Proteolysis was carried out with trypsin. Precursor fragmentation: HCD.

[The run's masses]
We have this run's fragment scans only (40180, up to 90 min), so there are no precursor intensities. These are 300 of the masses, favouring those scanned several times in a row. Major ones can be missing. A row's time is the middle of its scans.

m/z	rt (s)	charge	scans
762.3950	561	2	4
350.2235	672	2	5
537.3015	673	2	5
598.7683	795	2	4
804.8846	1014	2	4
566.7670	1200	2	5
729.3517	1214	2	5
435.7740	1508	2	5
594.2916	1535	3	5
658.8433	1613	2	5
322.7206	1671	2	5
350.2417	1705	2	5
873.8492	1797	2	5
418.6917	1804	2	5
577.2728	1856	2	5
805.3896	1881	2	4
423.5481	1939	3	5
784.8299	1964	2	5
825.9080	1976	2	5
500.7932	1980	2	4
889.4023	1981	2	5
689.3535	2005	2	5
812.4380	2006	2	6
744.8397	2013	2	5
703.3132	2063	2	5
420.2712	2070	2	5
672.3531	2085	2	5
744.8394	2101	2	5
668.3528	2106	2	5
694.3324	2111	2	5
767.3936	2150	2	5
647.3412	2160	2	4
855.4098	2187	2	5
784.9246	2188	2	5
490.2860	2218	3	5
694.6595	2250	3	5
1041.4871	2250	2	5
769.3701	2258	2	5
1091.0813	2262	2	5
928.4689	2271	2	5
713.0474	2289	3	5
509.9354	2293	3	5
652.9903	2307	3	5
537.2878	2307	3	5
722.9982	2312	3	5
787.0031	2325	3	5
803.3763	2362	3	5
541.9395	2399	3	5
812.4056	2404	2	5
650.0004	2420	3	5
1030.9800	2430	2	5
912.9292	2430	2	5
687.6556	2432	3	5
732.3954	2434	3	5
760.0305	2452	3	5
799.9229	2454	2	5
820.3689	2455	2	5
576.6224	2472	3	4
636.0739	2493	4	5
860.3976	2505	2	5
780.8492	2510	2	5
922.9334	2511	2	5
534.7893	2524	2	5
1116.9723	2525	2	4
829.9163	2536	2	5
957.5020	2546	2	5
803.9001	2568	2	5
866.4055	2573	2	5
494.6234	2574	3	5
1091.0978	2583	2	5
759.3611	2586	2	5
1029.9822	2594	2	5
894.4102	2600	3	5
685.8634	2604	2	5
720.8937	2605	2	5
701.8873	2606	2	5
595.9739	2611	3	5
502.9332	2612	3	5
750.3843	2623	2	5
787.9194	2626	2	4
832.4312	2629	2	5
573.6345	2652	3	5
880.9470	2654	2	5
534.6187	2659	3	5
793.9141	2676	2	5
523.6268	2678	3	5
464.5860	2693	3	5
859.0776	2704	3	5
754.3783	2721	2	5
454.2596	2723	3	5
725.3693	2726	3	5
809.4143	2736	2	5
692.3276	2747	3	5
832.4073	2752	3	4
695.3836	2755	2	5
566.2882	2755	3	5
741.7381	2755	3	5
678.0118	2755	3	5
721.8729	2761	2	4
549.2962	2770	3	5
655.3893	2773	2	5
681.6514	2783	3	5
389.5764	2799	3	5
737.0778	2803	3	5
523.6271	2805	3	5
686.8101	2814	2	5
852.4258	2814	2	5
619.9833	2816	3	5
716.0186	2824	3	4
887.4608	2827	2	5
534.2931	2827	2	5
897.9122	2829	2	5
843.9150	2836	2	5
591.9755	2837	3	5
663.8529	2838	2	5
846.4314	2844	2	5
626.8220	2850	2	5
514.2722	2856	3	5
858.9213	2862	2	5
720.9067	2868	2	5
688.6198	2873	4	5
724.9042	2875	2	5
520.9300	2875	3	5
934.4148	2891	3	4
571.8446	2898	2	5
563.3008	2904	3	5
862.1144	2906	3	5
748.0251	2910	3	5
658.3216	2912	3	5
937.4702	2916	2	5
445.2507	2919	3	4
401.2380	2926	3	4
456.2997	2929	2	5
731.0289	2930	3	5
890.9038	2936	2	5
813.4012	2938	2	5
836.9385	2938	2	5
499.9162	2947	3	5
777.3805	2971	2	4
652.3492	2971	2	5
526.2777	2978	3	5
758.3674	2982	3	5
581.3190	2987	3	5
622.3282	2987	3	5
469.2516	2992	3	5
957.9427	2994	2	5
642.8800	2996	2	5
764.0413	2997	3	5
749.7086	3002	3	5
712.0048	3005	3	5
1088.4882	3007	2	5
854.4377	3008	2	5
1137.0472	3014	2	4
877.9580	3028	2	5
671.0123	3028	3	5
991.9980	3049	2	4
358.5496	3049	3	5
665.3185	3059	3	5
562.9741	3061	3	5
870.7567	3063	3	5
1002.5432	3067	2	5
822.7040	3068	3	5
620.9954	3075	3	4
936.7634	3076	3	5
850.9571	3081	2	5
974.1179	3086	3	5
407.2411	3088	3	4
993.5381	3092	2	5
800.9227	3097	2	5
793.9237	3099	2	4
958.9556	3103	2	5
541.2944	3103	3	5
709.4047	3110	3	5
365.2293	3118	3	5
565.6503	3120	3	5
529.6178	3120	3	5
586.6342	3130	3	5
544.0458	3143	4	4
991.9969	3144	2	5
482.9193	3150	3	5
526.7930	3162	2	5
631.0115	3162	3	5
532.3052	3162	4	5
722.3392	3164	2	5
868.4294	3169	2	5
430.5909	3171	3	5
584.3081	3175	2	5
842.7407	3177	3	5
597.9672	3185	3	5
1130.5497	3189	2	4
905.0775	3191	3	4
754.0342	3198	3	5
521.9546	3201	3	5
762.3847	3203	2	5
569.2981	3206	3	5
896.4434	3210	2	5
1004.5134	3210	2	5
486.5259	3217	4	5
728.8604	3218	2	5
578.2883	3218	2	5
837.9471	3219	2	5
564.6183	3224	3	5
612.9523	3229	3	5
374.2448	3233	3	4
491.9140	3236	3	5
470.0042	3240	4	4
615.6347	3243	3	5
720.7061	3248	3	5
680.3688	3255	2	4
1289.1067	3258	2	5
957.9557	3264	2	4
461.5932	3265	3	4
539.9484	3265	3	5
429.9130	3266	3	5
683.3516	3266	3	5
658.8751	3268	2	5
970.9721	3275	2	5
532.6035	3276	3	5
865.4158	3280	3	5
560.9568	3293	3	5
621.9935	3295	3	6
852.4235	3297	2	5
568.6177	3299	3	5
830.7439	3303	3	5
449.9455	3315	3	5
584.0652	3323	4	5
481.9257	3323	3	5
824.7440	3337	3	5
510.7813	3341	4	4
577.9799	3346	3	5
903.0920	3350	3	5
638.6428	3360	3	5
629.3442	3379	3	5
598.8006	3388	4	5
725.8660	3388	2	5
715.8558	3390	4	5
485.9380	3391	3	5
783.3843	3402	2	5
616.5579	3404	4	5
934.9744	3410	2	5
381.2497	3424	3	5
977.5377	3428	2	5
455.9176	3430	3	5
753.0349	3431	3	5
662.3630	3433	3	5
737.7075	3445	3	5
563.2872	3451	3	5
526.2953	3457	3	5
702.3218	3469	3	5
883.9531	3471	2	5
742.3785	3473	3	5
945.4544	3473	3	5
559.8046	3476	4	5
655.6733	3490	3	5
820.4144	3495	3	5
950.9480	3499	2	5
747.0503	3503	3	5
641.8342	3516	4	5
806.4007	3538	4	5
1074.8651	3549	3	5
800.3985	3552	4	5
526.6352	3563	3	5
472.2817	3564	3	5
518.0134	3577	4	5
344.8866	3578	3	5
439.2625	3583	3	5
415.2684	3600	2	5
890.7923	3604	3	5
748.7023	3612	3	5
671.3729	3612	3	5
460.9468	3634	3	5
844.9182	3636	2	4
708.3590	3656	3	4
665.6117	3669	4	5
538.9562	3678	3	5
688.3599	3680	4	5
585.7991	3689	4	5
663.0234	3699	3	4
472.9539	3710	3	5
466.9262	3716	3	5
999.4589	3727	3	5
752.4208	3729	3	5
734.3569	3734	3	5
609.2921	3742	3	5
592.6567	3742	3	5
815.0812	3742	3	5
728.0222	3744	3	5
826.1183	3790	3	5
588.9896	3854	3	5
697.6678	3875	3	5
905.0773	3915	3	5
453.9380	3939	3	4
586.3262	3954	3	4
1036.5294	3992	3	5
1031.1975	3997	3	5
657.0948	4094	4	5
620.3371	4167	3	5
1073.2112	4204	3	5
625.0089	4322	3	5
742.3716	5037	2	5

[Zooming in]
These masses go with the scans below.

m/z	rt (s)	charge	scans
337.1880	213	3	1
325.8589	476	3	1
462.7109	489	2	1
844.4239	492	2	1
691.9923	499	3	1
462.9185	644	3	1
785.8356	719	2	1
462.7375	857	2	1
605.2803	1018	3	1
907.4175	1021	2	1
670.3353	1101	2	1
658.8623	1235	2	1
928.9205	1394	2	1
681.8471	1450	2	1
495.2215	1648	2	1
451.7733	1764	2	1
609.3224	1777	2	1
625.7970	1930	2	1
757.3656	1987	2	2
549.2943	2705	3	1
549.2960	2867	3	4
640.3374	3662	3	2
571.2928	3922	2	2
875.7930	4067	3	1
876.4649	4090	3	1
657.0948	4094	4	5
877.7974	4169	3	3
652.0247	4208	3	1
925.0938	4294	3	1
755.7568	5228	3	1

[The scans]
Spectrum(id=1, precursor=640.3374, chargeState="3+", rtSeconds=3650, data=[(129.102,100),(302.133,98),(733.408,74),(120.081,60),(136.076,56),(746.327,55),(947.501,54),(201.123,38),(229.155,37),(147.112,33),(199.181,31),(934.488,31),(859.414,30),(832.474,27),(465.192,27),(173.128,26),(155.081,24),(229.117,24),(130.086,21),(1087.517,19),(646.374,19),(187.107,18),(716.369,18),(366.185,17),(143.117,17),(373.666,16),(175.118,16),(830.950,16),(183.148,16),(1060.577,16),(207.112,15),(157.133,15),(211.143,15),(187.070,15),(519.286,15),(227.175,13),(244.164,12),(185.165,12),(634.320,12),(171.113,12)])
Matches: {"SSKDVNDLLDVSGELSLK": "90%"}
Interpreted peaks:
147.112 → y1 +K
646.374 → y6
733.408 → y7 +S
832.474 → y8 +V
947.501 → y9 +D
1060.577 → y10 +L
746.327 → b7
373.666 → b7++
859.414 → b8 +L
1087.517 → b10 +LD
129.102 → y1-H2O
130.086 → y1-NH3
716.369 → y7-NH3
302.133 → int. DVS

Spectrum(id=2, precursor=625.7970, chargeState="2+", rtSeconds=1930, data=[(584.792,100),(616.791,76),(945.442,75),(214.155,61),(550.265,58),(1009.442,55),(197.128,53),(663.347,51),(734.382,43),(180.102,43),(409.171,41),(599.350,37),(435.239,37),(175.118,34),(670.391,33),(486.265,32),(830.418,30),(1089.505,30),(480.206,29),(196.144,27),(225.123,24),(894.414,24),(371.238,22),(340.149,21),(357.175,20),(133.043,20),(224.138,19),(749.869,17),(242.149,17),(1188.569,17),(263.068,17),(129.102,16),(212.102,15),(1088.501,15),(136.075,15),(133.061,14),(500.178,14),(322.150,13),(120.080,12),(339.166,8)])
Matches: {"QLDC(cam)ALDLM(ox)R": "99%"}
Interpreted peaks:
175.118 → y1 +R
322.150 → y2 +M(ox)
435.239 → y3 +L
550.265 → y4 +D
663.347 → y5 +L
734.382 → y6 +A
894.414 → y7 +C(cam)
1009.442 → y8 +D
242.149 → b2 +QL
357.175 → b3 +D
371.238 → y3-CH4SO
486.265 → y4-CH4SO
599.350 → y5-CH4SO
830.418 → y7-CH4SO
945.442 → y8-CH4SO
224.138 → b2-H2O
225.123 → b2-NH3
339.166 → b3-H2O
340.149 → b3-NH3
500.178 → b4-NH3
214.155 → a2
616.791 → parent-H2O++
133.043 → Imm-C(cam)

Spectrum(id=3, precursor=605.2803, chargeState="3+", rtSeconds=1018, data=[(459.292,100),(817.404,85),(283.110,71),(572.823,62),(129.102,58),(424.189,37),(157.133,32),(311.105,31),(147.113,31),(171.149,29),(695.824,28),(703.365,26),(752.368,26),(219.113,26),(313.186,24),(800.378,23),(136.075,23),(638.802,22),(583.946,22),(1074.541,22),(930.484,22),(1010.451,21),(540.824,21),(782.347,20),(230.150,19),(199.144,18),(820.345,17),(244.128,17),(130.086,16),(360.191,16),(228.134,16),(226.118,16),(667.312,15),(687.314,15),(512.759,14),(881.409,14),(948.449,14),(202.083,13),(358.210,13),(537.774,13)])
Matches: {"M(ox)YLNSDGSLNEDPSKK": "99%"}
Interpreted peaks:
147.113 → y1 +K
459.292 → y4 +PSK
230.150 → y4++
703.365 → y6 +ED
817.404 → y7 +N
930.484 → y8 +L
1074.541 → y10 +GS
537.774 → y10++
638.802 → y12++ +SD
695.824 → y13++ +N
752.368 → y14++ +L
311.105 → b2 +M(ox)Y
424.189 → b3 +L
129.102 → y1-H2O
130.086 → y1-NH3
800.378 → y7-NH3
687.314 → y13-NH3++
360.191 → b3-CH4SO
820.345 → b8-CH4SO
283.110 → a2
583.946 → parent-CH4SO+++
202.083 → int. NS
228.134 → int. LN
313.186 → int. PSK
136.075 → Imm-Y

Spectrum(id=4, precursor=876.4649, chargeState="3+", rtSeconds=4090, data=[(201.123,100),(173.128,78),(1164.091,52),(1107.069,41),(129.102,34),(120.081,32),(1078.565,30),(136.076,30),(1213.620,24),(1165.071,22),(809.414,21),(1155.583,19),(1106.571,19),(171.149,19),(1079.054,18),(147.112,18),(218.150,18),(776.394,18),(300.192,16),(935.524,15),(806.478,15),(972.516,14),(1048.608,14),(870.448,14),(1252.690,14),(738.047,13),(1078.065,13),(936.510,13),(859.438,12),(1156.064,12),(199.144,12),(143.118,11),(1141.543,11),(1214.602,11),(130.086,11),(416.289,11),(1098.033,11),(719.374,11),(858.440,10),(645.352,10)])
Matches: {"SLVN(deam)GPDAEKAYQGFLEFKDVVAK isolated at M+1": "80%", "SLVNGPDAEKAYQ(deam)GFLEFKDVVAK isolated at M+1": "5%", "anything else": "15%"}
Interpreted peaks (best match):
147.112 → y1 +K
218.150 → y2 +A
416.289 → y4 +VV
806.478 → y7 +FKD
935.524 → y8 +E
1048.608 → y9 +L
1252.690 → y11 +GF
936.510 → y16++
1078.065 → y19++ +PDA
1106.571 → y20++ +G
1164.091 → y21++ +N(deam)
776.394 → y21+++
1213.620 → y22++ +V
809.414 → y22+++
201.123 → b2 +SL
300.192 → b3 +V
1155.583 → b21++
129.102 → y1-H2O
130.086 → y1-NH3
1098.033 → y20-NH3++
173.128 → a2
870.448 → parent-NH3+++
171.149 → int. VV-CO
199.144 → int. VV
120.081 → Imm-F
136.076 → Imm-Y
1078.565 → y19++ 13C
1107.069 → y20++ 13C

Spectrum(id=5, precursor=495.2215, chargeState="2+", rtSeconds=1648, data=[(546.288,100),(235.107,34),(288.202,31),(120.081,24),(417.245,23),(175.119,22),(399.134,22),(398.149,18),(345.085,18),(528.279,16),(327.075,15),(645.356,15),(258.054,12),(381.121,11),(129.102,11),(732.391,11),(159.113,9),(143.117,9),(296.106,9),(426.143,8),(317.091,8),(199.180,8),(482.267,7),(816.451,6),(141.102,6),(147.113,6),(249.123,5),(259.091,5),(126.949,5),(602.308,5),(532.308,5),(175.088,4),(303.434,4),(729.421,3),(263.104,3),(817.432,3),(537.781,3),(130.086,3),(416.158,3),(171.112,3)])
Matches: {"C(cam)N(-nh3)SVEEIR": "90%"}
Interpreted peaks:
175.119 → y1 +R
288.202 → y2 +I
417.245 → y3 +E
546.288 → y4 +E
645.356 → y5 +V
732.391 → y6 +S
258.054 → b2 +C(cam)N(-nh3)
345.085 → b3 +S
528.279 → y4-H2O
327.075 → b3-H2O
426.143 → b4-H2O
317.091 → a3
259.091 → int. EE

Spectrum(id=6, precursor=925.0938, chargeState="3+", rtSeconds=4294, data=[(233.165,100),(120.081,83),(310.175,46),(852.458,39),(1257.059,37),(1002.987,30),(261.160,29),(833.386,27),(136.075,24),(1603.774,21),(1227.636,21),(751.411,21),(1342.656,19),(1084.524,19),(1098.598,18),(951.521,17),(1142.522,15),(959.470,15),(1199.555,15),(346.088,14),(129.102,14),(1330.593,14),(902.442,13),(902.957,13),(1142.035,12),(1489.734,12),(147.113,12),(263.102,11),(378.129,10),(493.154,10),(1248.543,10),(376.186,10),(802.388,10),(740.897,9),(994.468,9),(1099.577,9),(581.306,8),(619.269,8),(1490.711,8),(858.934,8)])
Matches: {"IFDDDYSNSLNFDEFVTGLRDYK": "99%"}
Interpreted peaks:
147.113 → y1 +K
310.175 → y2 +Y
581.306 → y4 +RD
751.411 → y6 +GL
852.458 → y7 +T
951.521 → y8 +V
1098.598 → y9 +F
1227.636 → y10 +E
1342.656 → y11 +D
1489.734 → y12 +F
1603.774 → y13 +N
802.388 → y13++
858.934 → y14++ +L
902.442 → y15++ +S
959.470 → y16++ +N
1002.987 → y17++ +S
1084.524 → y18++ +Y
1142.035 → y19++ +D
1199.555 → y20++ +D
1257.059 → y21++ +D
1330.593 → y22++ +F
261.160 → b2 +IF
376.186 → b3 +D
129.102 → y1-H2O
994.468 → y17-NH3++
1248.543 → y21-NH3++
233.165 → a2
263.102 → int. FD
346.088 → int. DDD
378.129 → int. FDD
493.154 → int. FDDD
120.081 → Imm-F
136.075 → Imm-Y

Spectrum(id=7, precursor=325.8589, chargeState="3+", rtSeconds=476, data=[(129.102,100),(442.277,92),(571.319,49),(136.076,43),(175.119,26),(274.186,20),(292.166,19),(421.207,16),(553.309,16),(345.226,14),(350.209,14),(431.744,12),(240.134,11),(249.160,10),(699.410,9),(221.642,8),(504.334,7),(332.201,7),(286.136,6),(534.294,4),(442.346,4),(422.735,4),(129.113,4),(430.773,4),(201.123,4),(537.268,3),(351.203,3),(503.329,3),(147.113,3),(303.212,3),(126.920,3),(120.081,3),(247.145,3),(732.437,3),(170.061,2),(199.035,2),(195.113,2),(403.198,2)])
Matches: {"LYKEPAVR": "99%"}
Interpreted peaks:
175.119 → y1 +R
274.186 → y2 +V
345.226 → y3 +A
442.277 → y4 +P
221.642 → y4++
571.319 → y5 +E
699.410 → y6 +K
350.209 → y6++
431.744 → y7++ +Y
534.294 → b4
553.309 → y5-H2O
422.735 → y7-H2O++
249.160 → a2
292.166 → int. YK
403.198 → int. YKE-H2O
421.207 → int. YKE
129.113 → Imm-R
136.076 → Imm-Y

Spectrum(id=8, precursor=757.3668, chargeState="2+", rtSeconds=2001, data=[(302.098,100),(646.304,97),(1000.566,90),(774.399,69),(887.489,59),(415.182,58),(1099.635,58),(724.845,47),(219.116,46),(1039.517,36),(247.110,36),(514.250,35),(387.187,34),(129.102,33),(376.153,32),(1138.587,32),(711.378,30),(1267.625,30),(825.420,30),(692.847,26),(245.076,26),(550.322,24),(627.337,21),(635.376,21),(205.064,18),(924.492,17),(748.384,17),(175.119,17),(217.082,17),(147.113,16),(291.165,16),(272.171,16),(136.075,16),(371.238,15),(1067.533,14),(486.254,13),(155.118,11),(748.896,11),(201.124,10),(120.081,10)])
Matches: {"M(ox)VEVDVNPQDVPR": "99%"}
Interpreted peaks:
175.119 → y1 +R
272.171 → y2 +P
371.238 → y3 +V
711.378 → y6 +PQD
825.420 → y7 +N
924.492 → y8 +V
1039.517 → y9 +D
1138.587 → y10 +V
1267.625 → y11 +E
247.110 → b2 +M(ox)V
376.153 → b3 +E
219.116 → a2
Likely also present: DEGLVLIKPEESGK [z=2] - y1 147.113, b2 245.076, y3 291.165, b3 302.098, b4 415.182, b5 514.250, b6 627.337, y6 646.304, y7 774.399, y9 1000.566, y10 1099.635

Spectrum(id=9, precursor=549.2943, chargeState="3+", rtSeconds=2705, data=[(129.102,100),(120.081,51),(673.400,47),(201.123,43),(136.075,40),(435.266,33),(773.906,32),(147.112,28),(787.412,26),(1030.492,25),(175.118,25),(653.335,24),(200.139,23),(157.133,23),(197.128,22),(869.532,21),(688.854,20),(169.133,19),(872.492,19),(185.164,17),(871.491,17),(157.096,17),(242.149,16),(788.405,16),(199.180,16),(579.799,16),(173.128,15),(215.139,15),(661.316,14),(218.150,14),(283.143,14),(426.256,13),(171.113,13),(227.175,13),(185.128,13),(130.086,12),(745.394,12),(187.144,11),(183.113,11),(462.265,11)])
Matches: {"VGLAFKNEPNC(cam)VVAK": "99%"}
Interpreted peaks:
147.112 → y1 +K
218.150 → y2 +A
787.412 → y7
1030.492 → y9 +NE
579.799 → y10++ +K
653.335 → y11++ +F
688.854 → y12++ +A
745.394 → y13++ +L
773.906 → y14++ +G
157.096 → b2 +VG
130.086 → y1-NH3
200.139 → y2-H2O
201.123 → y2-NH3
129.102 → a2
157.133 → int. LA-CO
171.113 → int. GL
185.128 → int. LA
242.149 → int. GLA
120.081 → Imm-F

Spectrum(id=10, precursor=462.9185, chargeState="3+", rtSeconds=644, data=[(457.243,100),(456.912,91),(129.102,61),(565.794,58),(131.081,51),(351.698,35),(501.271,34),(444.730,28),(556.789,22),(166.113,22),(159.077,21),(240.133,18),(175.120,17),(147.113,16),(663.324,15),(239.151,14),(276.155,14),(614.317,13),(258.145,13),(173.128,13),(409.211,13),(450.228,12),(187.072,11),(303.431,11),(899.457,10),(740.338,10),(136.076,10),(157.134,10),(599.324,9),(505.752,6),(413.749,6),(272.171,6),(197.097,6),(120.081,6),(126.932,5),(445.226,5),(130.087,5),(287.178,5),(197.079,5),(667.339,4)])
Matches: {"QKELAN(deam)ELERR": "99%"}
Interpreted peaks:
175.120 → y1 +R
166.113 → y2++ +R
287.178 → y4++ +LE
351.698 → y5++ +E
409.211 → y6++ +N(deam)
444.730 → y7++ +A
501.271 → y8++ +L
565.794 → y9++ +E
556.789 → y9-H2O++
239.151 → b2-H2O
240.133 → b2-NH3
667.339 → b6-H2O
456.912 → parent-H2O+++
457.243 → parent-NH3+++
159.077 → int. AN(deam)-CO
187.072 → int. AN(deam)
258.145 → int. KE

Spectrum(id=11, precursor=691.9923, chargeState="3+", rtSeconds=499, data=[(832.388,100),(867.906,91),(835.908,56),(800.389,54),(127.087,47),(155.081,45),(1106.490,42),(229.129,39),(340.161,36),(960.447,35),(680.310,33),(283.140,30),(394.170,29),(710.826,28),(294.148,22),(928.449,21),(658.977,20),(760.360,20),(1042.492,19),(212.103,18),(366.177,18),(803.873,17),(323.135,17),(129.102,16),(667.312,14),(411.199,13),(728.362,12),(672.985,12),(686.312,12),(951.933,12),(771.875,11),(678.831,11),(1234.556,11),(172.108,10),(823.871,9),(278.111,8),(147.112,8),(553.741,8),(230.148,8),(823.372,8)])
Matches: {"GPGQAGSVSVQPSRDNNEM(ox)K": "99%"}
Interpreted peaks:
147.112 → y1 +K
294.148 → y2 +M(ox)
1106.490 → y9
1234.556 → y10 +Q
667.312 → y11++ +V
710.826 → y12++ +S
760.360 → y13++ +V
803.873 → y14++ +S
832.388 → y15++ +G
867.906 → y16++ +A
960.447 → y18++ +GQ
672.985 → y19+++ +P
155.081 → b2 +GP
212.103 → b3 +G
340.161 → b4 +Q
411.199 → b5 +A
129.102 → y1-H2O
230.148 → y2-CH4SO
1042.492 → y9-CH4SO
678.831 → y12-CH4SO++
728.362 → y13-CH4SO++
771.875 → y14-CH4SO++
800.389 → y15-CH4SO++
823.871 → y15-NH3++
835.908 → y16-CH4SO++
928.449 → y18-CH4SO++
951.933 → y18-NH3++
323.135 → b4-NH3
394.170 → b5-NH3
127.087 → a2
686.312 → parent-NH3+++
283.140 → int. PGQ

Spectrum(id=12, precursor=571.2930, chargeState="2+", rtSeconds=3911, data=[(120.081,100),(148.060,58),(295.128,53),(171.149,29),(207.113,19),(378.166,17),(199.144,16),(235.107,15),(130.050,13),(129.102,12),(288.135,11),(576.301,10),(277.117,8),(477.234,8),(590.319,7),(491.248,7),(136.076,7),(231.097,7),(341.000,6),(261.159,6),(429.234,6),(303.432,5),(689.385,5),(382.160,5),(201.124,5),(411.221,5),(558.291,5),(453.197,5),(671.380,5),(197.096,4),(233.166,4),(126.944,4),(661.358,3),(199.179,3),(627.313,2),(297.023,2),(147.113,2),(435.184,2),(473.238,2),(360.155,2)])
Matches: {"VVTEFIASFE": "99%"}
Interpreted peaks:
148.060 → y1 +E
295.128 → y2 +F
382.160 → y3 +S
453.197 → y4 +A
199.144 → b2 +VV
429.234 → b4 +TE
576.301 → b5 +F
689.385 → b6 +I
130.050 → y1-H2O
277.117 → y2-H2O
435.184 → y4-H2O
411.221 → b4-H2O
558.291 → b5-H2O
671.380 → b6-H2O
171.149 → a2
201.124 → int. VT
207.113 → int. SF-CO
231.097 → int. TE
233.166 → int. FI-CO
235.107 → int. SF
261.159 → int. FI
360.155 → int. TEF-H2O
378.166 → int. TEF
477.234 → int. VTEF
491.248 → int. TEFI
120.081 → Imm-F

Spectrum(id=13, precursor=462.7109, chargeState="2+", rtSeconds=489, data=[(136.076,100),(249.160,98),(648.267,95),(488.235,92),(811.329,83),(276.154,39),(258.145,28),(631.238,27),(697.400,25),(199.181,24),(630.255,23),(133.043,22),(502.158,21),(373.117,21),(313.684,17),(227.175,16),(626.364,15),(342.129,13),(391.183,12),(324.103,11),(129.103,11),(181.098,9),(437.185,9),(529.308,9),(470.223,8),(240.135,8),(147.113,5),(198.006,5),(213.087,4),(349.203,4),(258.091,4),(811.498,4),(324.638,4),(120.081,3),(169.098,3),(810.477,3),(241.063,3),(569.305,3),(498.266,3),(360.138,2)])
Matches: {"IYC(cam)PDEK": "99%"}
Interpreted peaks:
147.113 → y1 +K
276.154 → y2 +E
391.183 → y3 +D
488.235 → y4 +P
648.267 → y5 +C(cam)
324.638 → y5++
811.329 → y6 +Y
437.185 → b3 +IYC(cam)
129.103 → y1-H2O
258.145 → y2-H2O
470.223 → y4-H2O
630.255 → y5-H2O
631.238 → y5-NH3
249.160 → a2
213.087 → int. PD
258.091 → int. C(cam)P
324.103 → int. YC(cam)
342.129 → int. PDE
373.117 → int. C(cam)PD
502.158 → int. C(cam)PDE
133.043 → Imm-C(cam)
136.076 → Imm-Y

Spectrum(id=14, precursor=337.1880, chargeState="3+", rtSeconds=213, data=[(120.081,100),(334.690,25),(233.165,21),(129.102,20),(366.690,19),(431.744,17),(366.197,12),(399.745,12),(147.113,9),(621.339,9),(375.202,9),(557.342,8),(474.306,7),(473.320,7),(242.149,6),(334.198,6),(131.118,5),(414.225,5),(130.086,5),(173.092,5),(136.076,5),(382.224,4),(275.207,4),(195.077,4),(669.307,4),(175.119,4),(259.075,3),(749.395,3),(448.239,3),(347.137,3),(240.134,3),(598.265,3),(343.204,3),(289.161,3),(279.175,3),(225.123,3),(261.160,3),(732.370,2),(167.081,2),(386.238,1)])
Matches: {"FLQM(ox)AQKK": "99%"}
Interpreted peaks:
147.113 → y1 +K
275.207 → y2 +K
474.306 → y4 +AQ
621.339 → y5 +M(ox)
749.395 → y6 +Q
375.202 → y6++
431.744 → y7++ +L
261.160 → b2 +FL
129.102 → y1-H2O
130.086 → y1-NH3
386.238 → y3-NH3
557.342 → y5-CH4SO
732.370 → y6-NH3
343.204 → y6-CH4SO++
366.690 → y6-NH3++
399.745 → y7-CH4SO++
233.165 → a2
242.149 → int. LQ
347.137 → int. QM(ox)A
120.081 → Imm-F

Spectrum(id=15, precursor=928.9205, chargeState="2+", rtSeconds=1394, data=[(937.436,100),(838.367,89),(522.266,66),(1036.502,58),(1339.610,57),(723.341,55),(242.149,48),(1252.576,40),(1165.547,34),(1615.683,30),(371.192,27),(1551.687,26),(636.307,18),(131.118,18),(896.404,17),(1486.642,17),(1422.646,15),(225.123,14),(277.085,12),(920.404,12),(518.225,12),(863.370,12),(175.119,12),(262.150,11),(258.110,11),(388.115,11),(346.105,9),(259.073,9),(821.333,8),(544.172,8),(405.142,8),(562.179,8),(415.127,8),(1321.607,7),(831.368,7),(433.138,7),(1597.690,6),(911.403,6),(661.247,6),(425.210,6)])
Matches: {"IQEM(ox)SSEVVDSNPYSR": "99%"}
Interpreted peaks:
175.119 → y1 +R
262.150 → y2 +S
425.210 → y3 +Y
522.266 → y4 +P
636.307 → y5 +N
723.341 → y6 +S
838.367 → y7 +D
937.436 → y8 +V
1036.502 → y9 +V
1165.547 → y10 +E
1252.576 → y11 +S
1339.610 → y12 +S
1486.642 → y13 +M(ox)
1615.683 → y14 +E
242.149 → b2 +IQ
371.192 → b3 +E
518.225 → b4 +M(ox)
821.333 → b7 +SSE
920.404 → b8 +V
1321.607 → y12-H2O
1422.646 → y13-CH4SO
1551.687 → y14-CH4SO
1597.690 → y14-H2O
863.370 → y15-H2O++
225.123 → b2-NH3
258.110 → int. QE
259.073 → int. EM(ox)-H2O
277.085 → int. EM(ox)
405.142 → int. QEM(ox)

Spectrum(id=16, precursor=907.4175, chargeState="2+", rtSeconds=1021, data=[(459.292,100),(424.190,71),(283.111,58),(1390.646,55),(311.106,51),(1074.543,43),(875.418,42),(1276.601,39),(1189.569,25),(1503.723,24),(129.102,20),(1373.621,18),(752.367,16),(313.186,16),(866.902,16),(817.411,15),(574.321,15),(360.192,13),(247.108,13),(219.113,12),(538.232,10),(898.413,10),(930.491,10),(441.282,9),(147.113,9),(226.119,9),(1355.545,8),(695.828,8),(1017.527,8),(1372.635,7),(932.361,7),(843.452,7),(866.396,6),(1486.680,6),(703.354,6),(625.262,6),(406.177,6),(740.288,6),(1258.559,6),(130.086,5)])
The same neutral mass as scan 3, at another charge and at about the same time. Recurring here: scan 3's y1, y4, y6, y7, y8, y10, y13++ and y14++.
Matches: {"M(ox)YLNSDGSLNEDPSKK": "99%"}
Interpreted peaks:
147.113 → y1 +K
459.292 → y4 +PSK
574.321 → y5 +D
703.354 → y6 +E
817.411 → y7 +N
930.491 → y8 +L
1017.527 → y9 +S
1074.543 → y10 +G
1189.569 → y11 +D
1276.601 → y12 +S
1390.646 → y13 +N
695.828 → y13++
1503.723 → y14 +L
752.367 → y14++
311.106 → b2 +M(ox)Y
424.190 → b3 +L
538.232 → b4 +N
625.262 → b5 +S
740.288 → b6 +D
1355.545 → b12
129.102 → y1-H2O
130.086 → y1-NH3
441.282 → y4-H2O
1372.635 → y13-H2O
1373.621 → y13-NH3
247.108 → b2-CH4SO
360.192 → b3-CH4SO
406.177 → b3-H2O
283.111 → a2
875.418 → parent-CH4SO++
898.413 → parent-H2O++
313.186 → int. PSK

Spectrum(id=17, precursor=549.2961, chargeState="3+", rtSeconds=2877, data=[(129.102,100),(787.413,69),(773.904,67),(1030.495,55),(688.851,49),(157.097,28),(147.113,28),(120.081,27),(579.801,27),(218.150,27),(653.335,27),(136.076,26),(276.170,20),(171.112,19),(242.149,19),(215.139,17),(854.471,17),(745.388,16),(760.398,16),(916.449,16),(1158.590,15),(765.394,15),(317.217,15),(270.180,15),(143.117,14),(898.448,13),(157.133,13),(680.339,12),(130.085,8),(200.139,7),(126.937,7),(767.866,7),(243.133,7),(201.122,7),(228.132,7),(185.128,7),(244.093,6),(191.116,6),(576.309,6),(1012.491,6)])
The same precursor as scan 9, but 3 min later. Shared peaks include that scan's y2, y7, y9, y10++, y11++, y12++, y13++ and y14++.
Matches: {"VGLAFKNEPNC(cam)VVAK": "99%"}
Interpreted peaks:
147.113 → y1 +K
218.150 → y2 +A
317.217 → y3 +V
576.309 → y5 +C(cam)V
787.413 → y7 +PN
916.449 → y8 +E
1030.495 → y9 +N
1158.590 → y10 +K
579.801 → y10++
653.335 → y11++ +F
688.851 → y12++ +A
745.388 → y13++ +L
773.904 → y14++ +G
157.097 → b2 +VG
270.180 → b3 +L
130.085 → y1-NH3
200.139 → y2-H2O
201.122 → y2-NH3
898.448 → y8-H2O
1012.491 → y9-H2O
680.339 → y12-NH3++
765.394 → y14-NH3++
129.102 → a2
143.117 → int. GL-CO
157.133 → int. LA-CO
171.112 → int. GL
185.128 → int. LA
242.149 → int. GLA
244.093 → int. NE
276.170 → int. FK
120.081 → Imm-F

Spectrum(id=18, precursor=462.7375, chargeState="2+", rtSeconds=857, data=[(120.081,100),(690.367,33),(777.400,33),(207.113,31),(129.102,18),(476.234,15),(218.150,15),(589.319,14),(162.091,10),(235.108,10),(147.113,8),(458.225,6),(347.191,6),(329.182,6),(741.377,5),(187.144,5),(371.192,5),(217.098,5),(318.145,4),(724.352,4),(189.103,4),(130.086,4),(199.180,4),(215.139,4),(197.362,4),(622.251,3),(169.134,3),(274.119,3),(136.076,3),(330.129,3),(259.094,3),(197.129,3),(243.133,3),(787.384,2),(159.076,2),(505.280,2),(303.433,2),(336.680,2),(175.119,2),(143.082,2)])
Matches: {"FSTIEEAK": "95%"}
Interpreted peaks:
147.113 → y1 +K
218.150 → y2 +A
347.191 → y3 +E
476.234 → y4 +E
589.319 → y5 +I
690.367 → y6 +T
777.400 → y7 +S
235.108 → b2 +FS
129.102 → y1-H2O
130.086 → y1-NH3
329.182 → y3-H2O
458.225 → y4-H2O
336.680 → y6-H2O++
217.098 → b2-H2O
318.145 → b3-H2O
207.113 → a2
187.144 → int. TI-CO
197.129 → int. TI-H2O
215.139 → int. TI
243.133 → int. IE
259.094 → int. EE
330.129 → int. EEA
120.081 → Imm-F

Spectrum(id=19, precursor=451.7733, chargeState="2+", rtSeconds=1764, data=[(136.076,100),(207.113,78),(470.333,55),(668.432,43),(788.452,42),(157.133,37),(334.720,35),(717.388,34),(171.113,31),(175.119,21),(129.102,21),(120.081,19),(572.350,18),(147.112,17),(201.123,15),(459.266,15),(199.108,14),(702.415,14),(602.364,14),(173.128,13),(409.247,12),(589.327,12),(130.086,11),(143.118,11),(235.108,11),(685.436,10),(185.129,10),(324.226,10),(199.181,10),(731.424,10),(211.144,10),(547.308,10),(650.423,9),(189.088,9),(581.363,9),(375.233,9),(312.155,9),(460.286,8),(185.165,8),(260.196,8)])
Matches: {"IGAIDLATK isolated at M+1": "98%"}
Interpreted peaks:
147.112 → y1 +K
547.308 → y5
731.424 → y7 +AI
788.452 → y8 +G
171.113 → b2 +IG
129.102 → y1-H2O
130.086 → y1-NH3
143.118 → a2

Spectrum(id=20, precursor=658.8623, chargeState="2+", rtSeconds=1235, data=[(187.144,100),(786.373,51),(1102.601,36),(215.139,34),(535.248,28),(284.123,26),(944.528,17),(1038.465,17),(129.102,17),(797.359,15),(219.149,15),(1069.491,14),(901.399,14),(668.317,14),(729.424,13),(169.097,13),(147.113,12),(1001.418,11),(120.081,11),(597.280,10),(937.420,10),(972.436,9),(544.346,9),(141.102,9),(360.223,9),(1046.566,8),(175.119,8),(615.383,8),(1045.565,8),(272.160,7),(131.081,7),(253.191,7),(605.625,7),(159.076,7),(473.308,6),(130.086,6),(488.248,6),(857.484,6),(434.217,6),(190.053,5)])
Matches: {"TLGTSQNAALNVK": "99%"}
Interpreted peaks:
147.113 → y1 +K
360.223 → y3 +NV
473.308 → y4 +L
544.346 → y5 +A
615.383 → y6 +A
729.424 → y7 +N
857.484 → y8 +Q
944.528 → y9 +S
1045.565 → y10 +T
215.139 → b2 +TL
272.160 → b3 +G
129.102 → y1-H2O
130.086 → y1-NH3
187.144 → a2
131.081 → int. GT-CO
159.076 → int. GT
1046.566 → y10 13C

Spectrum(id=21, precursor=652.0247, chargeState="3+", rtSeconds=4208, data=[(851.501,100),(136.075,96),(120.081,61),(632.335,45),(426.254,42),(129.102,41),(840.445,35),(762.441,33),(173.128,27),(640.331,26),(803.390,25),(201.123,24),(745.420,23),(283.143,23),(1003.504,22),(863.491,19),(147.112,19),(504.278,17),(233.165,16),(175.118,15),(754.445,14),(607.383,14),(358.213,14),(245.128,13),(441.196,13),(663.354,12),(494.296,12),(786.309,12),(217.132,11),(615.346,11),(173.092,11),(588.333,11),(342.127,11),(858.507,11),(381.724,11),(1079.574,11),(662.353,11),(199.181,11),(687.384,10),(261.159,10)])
Matches: {"LFTASLIESETPLYELK": "90%"}
Interpreted peaks:
147.112 → y1 +K
762.441 → y6
381.724 → y6++
863.491 → y7 +T
1079.574 → y9 +SE
261.159 → b2 +LF
129.102 → y1-H2O
745.420 → y6-NH3
615.346 → b6-H2O
233.165 → a2
120.081 → Imm-F
136.075 → Imm-Y

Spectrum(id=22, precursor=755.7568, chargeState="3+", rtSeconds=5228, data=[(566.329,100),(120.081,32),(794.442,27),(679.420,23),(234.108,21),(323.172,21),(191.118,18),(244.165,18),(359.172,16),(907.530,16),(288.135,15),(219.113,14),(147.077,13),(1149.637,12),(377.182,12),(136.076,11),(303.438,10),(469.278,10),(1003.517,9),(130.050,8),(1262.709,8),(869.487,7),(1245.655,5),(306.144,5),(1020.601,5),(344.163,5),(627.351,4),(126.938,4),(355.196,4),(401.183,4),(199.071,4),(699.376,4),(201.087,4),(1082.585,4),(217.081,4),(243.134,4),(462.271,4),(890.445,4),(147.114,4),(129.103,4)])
Matches: {"AFSAIGPVM(ox)IIELLDLPPQPK": "99%"}
Interpreted peaks:
147.114 → y1 +K
244.165 → y2 +P
469.278 → y4 +PQ
566.329 → y5 +P
679.420 → y6 +L
794.442 → y7 +D
907.530 → y8 +L
1020.601 → y9 +L
1149.637 → y10 +E
219.113 → b2 +AF
306.144 → b3 +S
377.182 → b4 +A
890.445 → b9
1003.517 → b10 +I
1245.655 → b12 +IE
129.103 → y1-H2O
355.196 → y3-NH3
288.135 → b3-H2O
359.172 → b4-H2O
191.118 → a2
243.134 → int. IE
323.172 → int. PPQ
344.163 → int. PVM(ox)
401.183 → int. GPVM(ox)
699.376 → int. PVM(ox)IIE
120.081 → Imm-F

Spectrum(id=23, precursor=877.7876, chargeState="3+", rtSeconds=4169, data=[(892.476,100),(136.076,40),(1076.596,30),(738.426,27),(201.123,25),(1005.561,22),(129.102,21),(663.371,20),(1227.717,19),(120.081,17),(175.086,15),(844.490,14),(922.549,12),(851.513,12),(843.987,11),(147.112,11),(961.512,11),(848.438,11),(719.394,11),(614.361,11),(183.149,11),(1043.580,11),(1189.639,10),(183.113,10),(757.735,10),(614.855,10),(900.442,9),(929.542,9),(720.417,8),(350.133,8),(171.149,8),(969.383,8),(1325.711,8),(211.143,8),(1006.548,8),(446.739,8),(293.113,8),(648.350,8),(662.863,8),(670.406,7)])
Matches: {"EEAPNFSQPLQTVEVIEGTEATLK isolated at M+1": "55%", "anything else": "45%"}
Interpreted peaks:
147.112 → y1 +K
719.394 → y7
848.438 → y8 +E
961.512 → y9 +I
1189.639 → y11 +EV
129.102 → y1-H2O
1043.580 → y10-NH3
120.081 → Imm-F

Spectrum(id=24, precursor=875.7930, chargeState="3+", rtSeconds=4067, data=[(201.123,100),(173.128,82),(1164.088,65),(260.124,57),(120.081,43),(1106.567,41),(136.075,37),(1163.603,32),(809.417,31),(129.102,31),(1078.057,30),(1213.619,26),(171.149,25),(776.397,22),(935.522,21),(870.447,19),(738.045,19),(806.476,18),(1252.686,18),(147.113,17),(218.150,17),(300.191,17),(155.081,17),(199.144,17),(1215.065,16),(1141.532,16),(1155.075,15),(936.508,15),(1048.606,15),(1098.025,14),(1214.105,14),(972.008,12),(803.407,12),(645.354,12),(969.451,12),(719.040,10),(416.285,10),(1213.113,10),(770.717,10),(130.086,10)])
Matches: {"SLVNGPDAEKAYQGFLEFKDVVAK": "99%"}
Interpreted peaks:
147.113 → y1 +K
218.150 → y2 +A
416.285 → y4 +VV
806.476 → y7 +FKD
935.522 → y8 +E
1048.606 → y9 +L
1252.686 → y11 +GF
936.508 → y16++
972.008 → y17++ +A
1078.057 → y19++ +PD
1106.567 → y20++ +G
1213.113 → y22++ +VN
201.123 → b2 +SL
300.191 → b3 +V
1155.075 → b21++
129.102 → y1-H2O
130.086 → y1-NH3
173.128 → a2
155.081 → int. GP
171.149 → int. VV-CO
199.144 → int. VV
120.081 → Imm-F
136.075 → Imm-Y
1213.619 → y22++ 13C

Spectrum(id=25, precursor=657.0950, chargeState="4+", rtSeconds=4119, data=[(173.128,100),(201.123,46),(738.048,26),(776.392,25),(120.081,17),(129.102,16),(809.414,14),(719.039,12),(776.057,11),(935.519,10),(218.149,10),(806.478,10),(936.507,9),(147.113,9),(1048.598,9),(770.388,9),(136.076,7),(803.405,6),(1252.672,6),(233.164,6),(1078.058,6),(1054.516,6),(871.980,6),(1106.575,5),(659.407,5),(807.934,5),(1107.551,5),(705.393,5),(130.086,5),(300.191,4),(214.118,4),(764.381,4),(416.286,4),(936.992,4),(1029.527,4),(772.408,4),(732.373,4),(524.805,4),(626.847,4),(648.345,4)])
Same neutral mass as scan 24, at another charge. The peaks in common include scan 24's y2, y4, y7, y8, y9, y16++, y19++ and y20++.
Matches: {"SLVNGPDAEKAYQGFLEFKDVVAK": "99%"}
Interpreted peaks:
147.113 → y1 +K
218.149 → y2 +A
416.286 → y4 +VV
659.407 → y6 +KD
806.478 → y7 +F
935.519 → y8 +E
1048.598 → y9 +L
524.805 → y9++
626.847 → y11++ +GF
772.408 → y13++ +YQ
807.934 → y14++ +A
871.980 → y15++ +K
936.507 → y16++ +E
648.345 → y17+++ +A
1029.527 → y18++ +D
1078.058 → y19++ +P
719.039 → y19+++
1106.575 → y20++ +G
738.048 → y20+++
776.057 → y21+++ +N
201.123 → b2 +SL
300.191 → b3 +V
770.388 → b21+++
803.405 → b22+++ +V
129.102 → y1-H2O
130.086 → y1-NH3
173.128 → a2
214.118 → int. VN
120.081 → Imm-F
136.076 → Imm-Y
776.392 → y21+++ 13C

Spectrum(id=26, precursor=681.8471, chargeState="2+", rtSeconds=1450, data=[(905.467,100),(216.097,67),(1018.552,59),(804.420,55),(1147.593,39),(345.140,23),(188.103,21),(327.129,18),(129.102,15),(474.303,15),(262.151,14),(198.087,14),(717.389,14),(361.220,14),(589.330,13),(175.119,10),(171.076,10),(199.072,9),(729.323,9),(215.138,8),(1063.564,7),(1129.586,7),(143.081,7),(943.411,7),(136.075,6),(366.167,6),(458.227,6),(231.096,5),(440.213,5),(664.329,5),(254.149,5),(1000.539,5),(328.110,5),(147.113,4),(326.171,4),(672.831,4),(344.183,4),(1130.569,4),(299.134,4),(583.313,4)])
Matches: {"NTELTSQDIVSR": "99%"}
Interpreted peaks:
175.119 → y1 +R
262.151 → y2 +S
361.220 → y3 +V
474.303 → y4 +I
589.330 → y5 +D
717.389 → y6 +Q
804.420 → y7 +S
905.467 → y8 +T
1018.552 → y9 +L
1147.593 → y10 +E
216.097 → b2 +NT
345.140 → b3 +E
458.227 → b4 +L
1000.539 → y9-H2O
1129.586 → y10-H2O
1130.569 → y10-NH3
198.087 → b2-H2O
199.072 → b2-NH3
327.129 → b3-H2O
328.110 → b3-NH3
440.213 → b4-H2O
188.103 → a2
215.138 → int. LT
231.096 → int. TE
326.171 → int. TEL-H2O
344.183 → int. TEL

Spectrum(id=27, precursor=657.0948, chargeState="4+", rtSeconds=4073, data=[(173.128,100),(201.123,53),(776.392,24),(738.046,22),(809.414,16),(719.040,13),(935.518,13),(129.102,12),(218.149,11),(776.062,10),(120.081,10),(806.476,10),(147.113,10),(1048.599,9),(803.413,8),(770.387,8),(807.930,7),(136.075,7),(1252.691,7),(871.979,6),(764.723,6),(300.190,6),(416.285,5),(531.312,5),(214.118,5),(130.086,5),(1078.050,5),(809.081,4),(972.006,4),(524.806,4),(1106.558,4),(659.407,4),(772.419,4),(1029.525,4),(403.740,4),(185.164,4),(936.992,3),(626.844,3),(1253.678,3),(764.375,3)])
The same precursor as scan 25. Recurring here: scan 25's y14++, y15++, y18++, y19++, y19+++, y20++, y20+++ and y21+++.
Matches: {"SLVNGPDAEKAYQGFLEFKDVVAK": "99%"}
Interpreted peaks:
147.113 → y1 +K
218.149 → y2 +A
416.285 → y4 +VV
531.312 → y5 +D
659.407 → y6 +K
806.476 → y7 +F
403.740 → y7++
935.518 → y8 +E
1048.599 → y9 +L
524.806 → y9++
1252.691 → y11 +GF
626.844 → y11++
772.419 → y13++ +YQ
807.930 → y14++ +A
871.979 → y15++ +K
972.006 → y17++ +AE
1029.525 → y18++ +D
1078.050 → y19++ +P
719.040 → y19+++
1106.558 → y20++ +G
738.046 → y20+++
776.062 → y21+++ +N
809.081 → y22+++ +V
201.123 → b2 +SL
300.190 → b3 +V
770.387 → b21+++
803.413 → b22+++ +V
129.102 → y1-H2O
130.086 → y1-NH3
173.128 → a2
214.118 → int. VN
120.081 → Imm-F
136.075 → Imm-Y
776.392 → y21+++ 13C

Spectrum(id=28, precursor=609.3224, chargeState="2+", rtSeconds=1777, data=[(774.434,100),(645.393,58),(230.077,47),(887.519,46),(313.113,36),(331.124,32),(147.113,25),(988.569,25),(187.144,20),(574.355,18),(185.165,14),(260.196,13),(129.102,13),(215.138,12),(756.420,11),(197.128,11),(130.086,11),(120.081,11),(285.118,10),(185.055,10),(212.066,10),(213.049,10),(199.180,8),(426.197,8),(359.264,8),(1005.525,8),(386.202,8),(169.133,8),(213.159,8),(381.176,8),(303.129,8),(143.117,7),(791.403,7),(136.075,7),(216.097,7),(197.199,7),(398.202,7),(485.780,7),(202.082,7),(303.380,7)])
Matches: {"DNTLEASQVIK": "99%"}
Interpreted peaks:
147.113 → y1 +K
260.196 → y2 +I
359.264 → y3 +V
574.355 → y5 +SQ
645.393 → y6 +A
774.434 → y7 +E
887.519 → y8 +L
988.569 → y9 +T
230.077 → b2 +DN
331.124 → b3 +T
129.102 → y1-H2O
130.086 → y1-NH3
756.420 → y7-H2O
485.780 → y9-H2O++
212.066 → b2-H2O
213.049 → b2-NH3
313.113 → b3-H2O
426.197 → b4-H2O
202.082 → a2
303.129 → a3
185.165 → int. VI-CO
187.144 → int. TL-CO
197.128 → int. TL-H2O
213.159 → int. VI
215.138 → int. TL
216.097 → int. NT
386.202 → int. ASQV

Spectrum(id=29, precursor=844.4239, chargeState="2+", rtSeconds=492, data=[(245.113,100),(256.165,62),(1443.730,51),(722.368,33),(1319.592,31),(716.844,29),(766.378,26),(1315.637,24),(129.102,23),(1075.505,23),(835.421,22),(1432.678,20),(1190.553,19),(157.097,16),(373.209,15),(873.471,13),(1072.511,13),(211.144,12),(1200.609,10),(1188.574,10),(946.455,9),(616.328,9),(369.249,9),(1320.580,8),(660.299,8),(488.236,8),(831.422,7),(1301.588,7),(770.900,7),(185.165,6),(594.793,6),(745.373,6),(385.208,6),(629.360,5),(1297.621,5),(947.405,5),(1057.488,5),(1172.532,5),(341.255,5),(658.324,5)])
Matches: none found

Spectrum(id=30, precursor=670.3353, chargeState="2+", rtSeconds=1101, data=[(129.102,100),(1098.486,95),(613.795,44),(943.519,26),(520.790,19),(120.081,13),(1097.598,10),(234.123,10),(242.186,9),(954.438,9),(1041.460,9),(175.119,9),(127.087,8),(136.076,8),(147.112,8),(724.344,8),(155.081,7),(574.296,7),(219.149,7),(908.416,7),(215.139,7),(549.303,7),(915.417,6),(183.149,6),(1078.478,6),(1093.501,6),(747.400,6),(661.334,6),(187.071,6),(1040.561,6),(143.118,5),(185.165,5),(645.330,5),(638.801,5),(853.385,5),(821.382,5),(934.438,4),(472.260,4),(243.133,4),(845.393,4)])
Matches: {"IKGSTEFC(cam)IER": "99%"}
Interpreted peaks:
175.119 → y1 +R
724.344 → y5
853.385 → y6 +E
954.438 → y7 +T
1041.460 → y8 +S
1098.486 → y9 +G
613.795 → y10++ +K
242.186 → b2 +IK
661.334 → parent-H2O++
120.081 → Imm-F

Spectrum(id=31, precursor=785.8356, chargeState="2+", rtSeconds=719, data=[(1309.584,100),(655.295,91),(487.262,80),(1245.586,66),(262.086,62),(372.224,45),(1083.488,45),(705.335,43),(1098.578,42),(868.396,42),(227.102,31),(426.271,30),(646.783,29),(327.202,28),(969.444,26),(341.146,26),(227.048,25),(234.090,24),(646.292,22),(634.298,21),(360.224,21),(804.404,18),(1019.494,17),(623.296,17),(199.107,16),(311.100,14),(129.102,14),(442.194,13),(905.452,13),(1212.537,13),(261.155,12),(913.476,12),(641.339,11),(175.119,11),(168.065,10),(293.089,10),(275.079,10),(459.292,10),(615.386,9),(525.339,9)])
Matches: {"TC(cam)PENTYAM(ox)PGASR": "99%"}
Interpreted peaks:
175.119 → y1 +R
487.262 → y5
634.298 → y6 +M(ox)
705.335 → y7 +A
868.396 → y8 +Y
969.444 → y9 +T
1083.488 → y10 +N
1212.537 → y11 +E
1309.584 → y12 +P
655.295 → y12++
262.086 → b2 +TC(cam)
641.339 → y7-CH4SO
804.404 → y8-CH4SO
905.452 → y9-CH4SO
1019.494 → y10-CH4SO
1245.586 → y12-CH4SO
623.296 → y12-CH4SO++
646.292 → y12-H2O++
646.783 → y12-NH3++
234.090 → a2
199.107 → int. PE-CO
227.102 → int. PE
341.146 → int. PEN
442.194 → int. PENT

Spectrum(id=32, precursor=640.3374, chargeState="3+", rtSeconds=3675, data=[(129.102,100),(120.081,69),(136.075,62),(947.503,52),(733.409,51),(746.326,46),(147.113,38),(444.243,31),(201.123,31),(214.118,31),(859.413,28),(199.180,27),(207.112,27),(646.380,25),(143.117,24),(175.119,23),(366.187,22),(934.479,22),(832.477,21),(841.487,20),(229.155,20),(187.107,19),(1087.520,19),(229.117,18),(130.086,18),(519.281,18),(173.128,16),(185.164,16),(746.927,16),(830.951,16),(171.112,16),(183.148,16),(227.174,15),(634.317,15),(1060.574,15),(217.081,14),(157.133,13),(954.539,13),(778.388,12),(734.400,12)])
The same precursor as scan 1 and at about the same time. Shared peaks include that scan's b7, b8, b10, y1, y6, y7, y8 and y9.
Matches: {"SSKDVNDLLDVSGELSLK": "90%"}
Interpreted peaks:
147.113 → y1 +K
646.380 → y6
733.409 → y7 +S
832.477 → y8 +V
947.503 → y9 +D
746.326 → b7
859.413 → b8 +L
1087.520 → b10 +LD
129.102 → y1-H2O
130.086 → y1-NH3

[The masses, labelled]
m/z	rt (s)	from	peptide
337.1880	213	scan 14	FLQM(ox)AQKK
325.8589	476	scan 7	LYKEPAVR
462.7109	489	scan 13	IYC(cam)PDEK
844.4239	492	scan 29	unknown
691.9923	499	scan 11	GPGQAGSVSVQPSRDNNEM(ox)K
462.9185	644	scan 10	QKELAN(deam)ELERR
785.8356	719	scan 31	TC(cam)PENTYAM(ox)PGASR
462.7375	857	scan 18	FSTIEEAK
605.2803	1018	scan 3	M(ox)YLNSDGSLNEDPSKK
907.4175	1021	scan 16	M(ox)YLNSDGSLNEDPSKK
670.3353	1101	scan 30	IKGSTEFC(cam)IER
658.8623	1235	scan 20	TLGTSQNAALNVK
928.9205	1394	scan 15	IQEM(ox)SSEVVDSNPYSR
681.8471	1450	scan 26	NTELTSQDIVSR
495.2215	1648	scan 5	C(cam)N(-nh3)SVEEIR
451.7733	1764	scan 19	IGAIDLATK isolated at M+1
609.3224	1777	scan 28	DNTLEASQVIK
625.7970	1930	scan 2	QLDC(cam)ALDLM(ox)R
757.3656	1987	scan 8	M(ox)VEVDVNPQDVPR
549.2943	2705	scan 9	VGLAFKNEPNC(cam)VVAK
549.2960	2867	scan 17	VGLAFKNEPNC(cam)VVAK
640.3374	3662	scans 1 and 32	SSKDVNDLLDVSGELSLK
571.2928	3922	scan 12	VVTEFIASFE
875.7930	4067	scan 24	SLVNGPDAEKAYQGFLEFKDVVAK
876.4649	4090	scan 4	SLVN(deam)GPDAEKAYQGFLEFKDVVAK isolated at M+1 (uncertain)
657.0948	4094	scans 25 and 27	SLVNGPDAEKAYQGFLEFKDVVAK
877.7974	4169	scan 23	EEAPNFSQPLQTVEVIEGTEATLK isolated at M+1 (uncertain)
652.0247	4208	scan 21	LFTASLIESETPLYELK
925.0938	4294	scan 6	IFDDDYSNSLNFDEFVTGLRDYK
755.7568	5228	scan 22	AFSAIGPVM(ox)IIELLDLPPQPK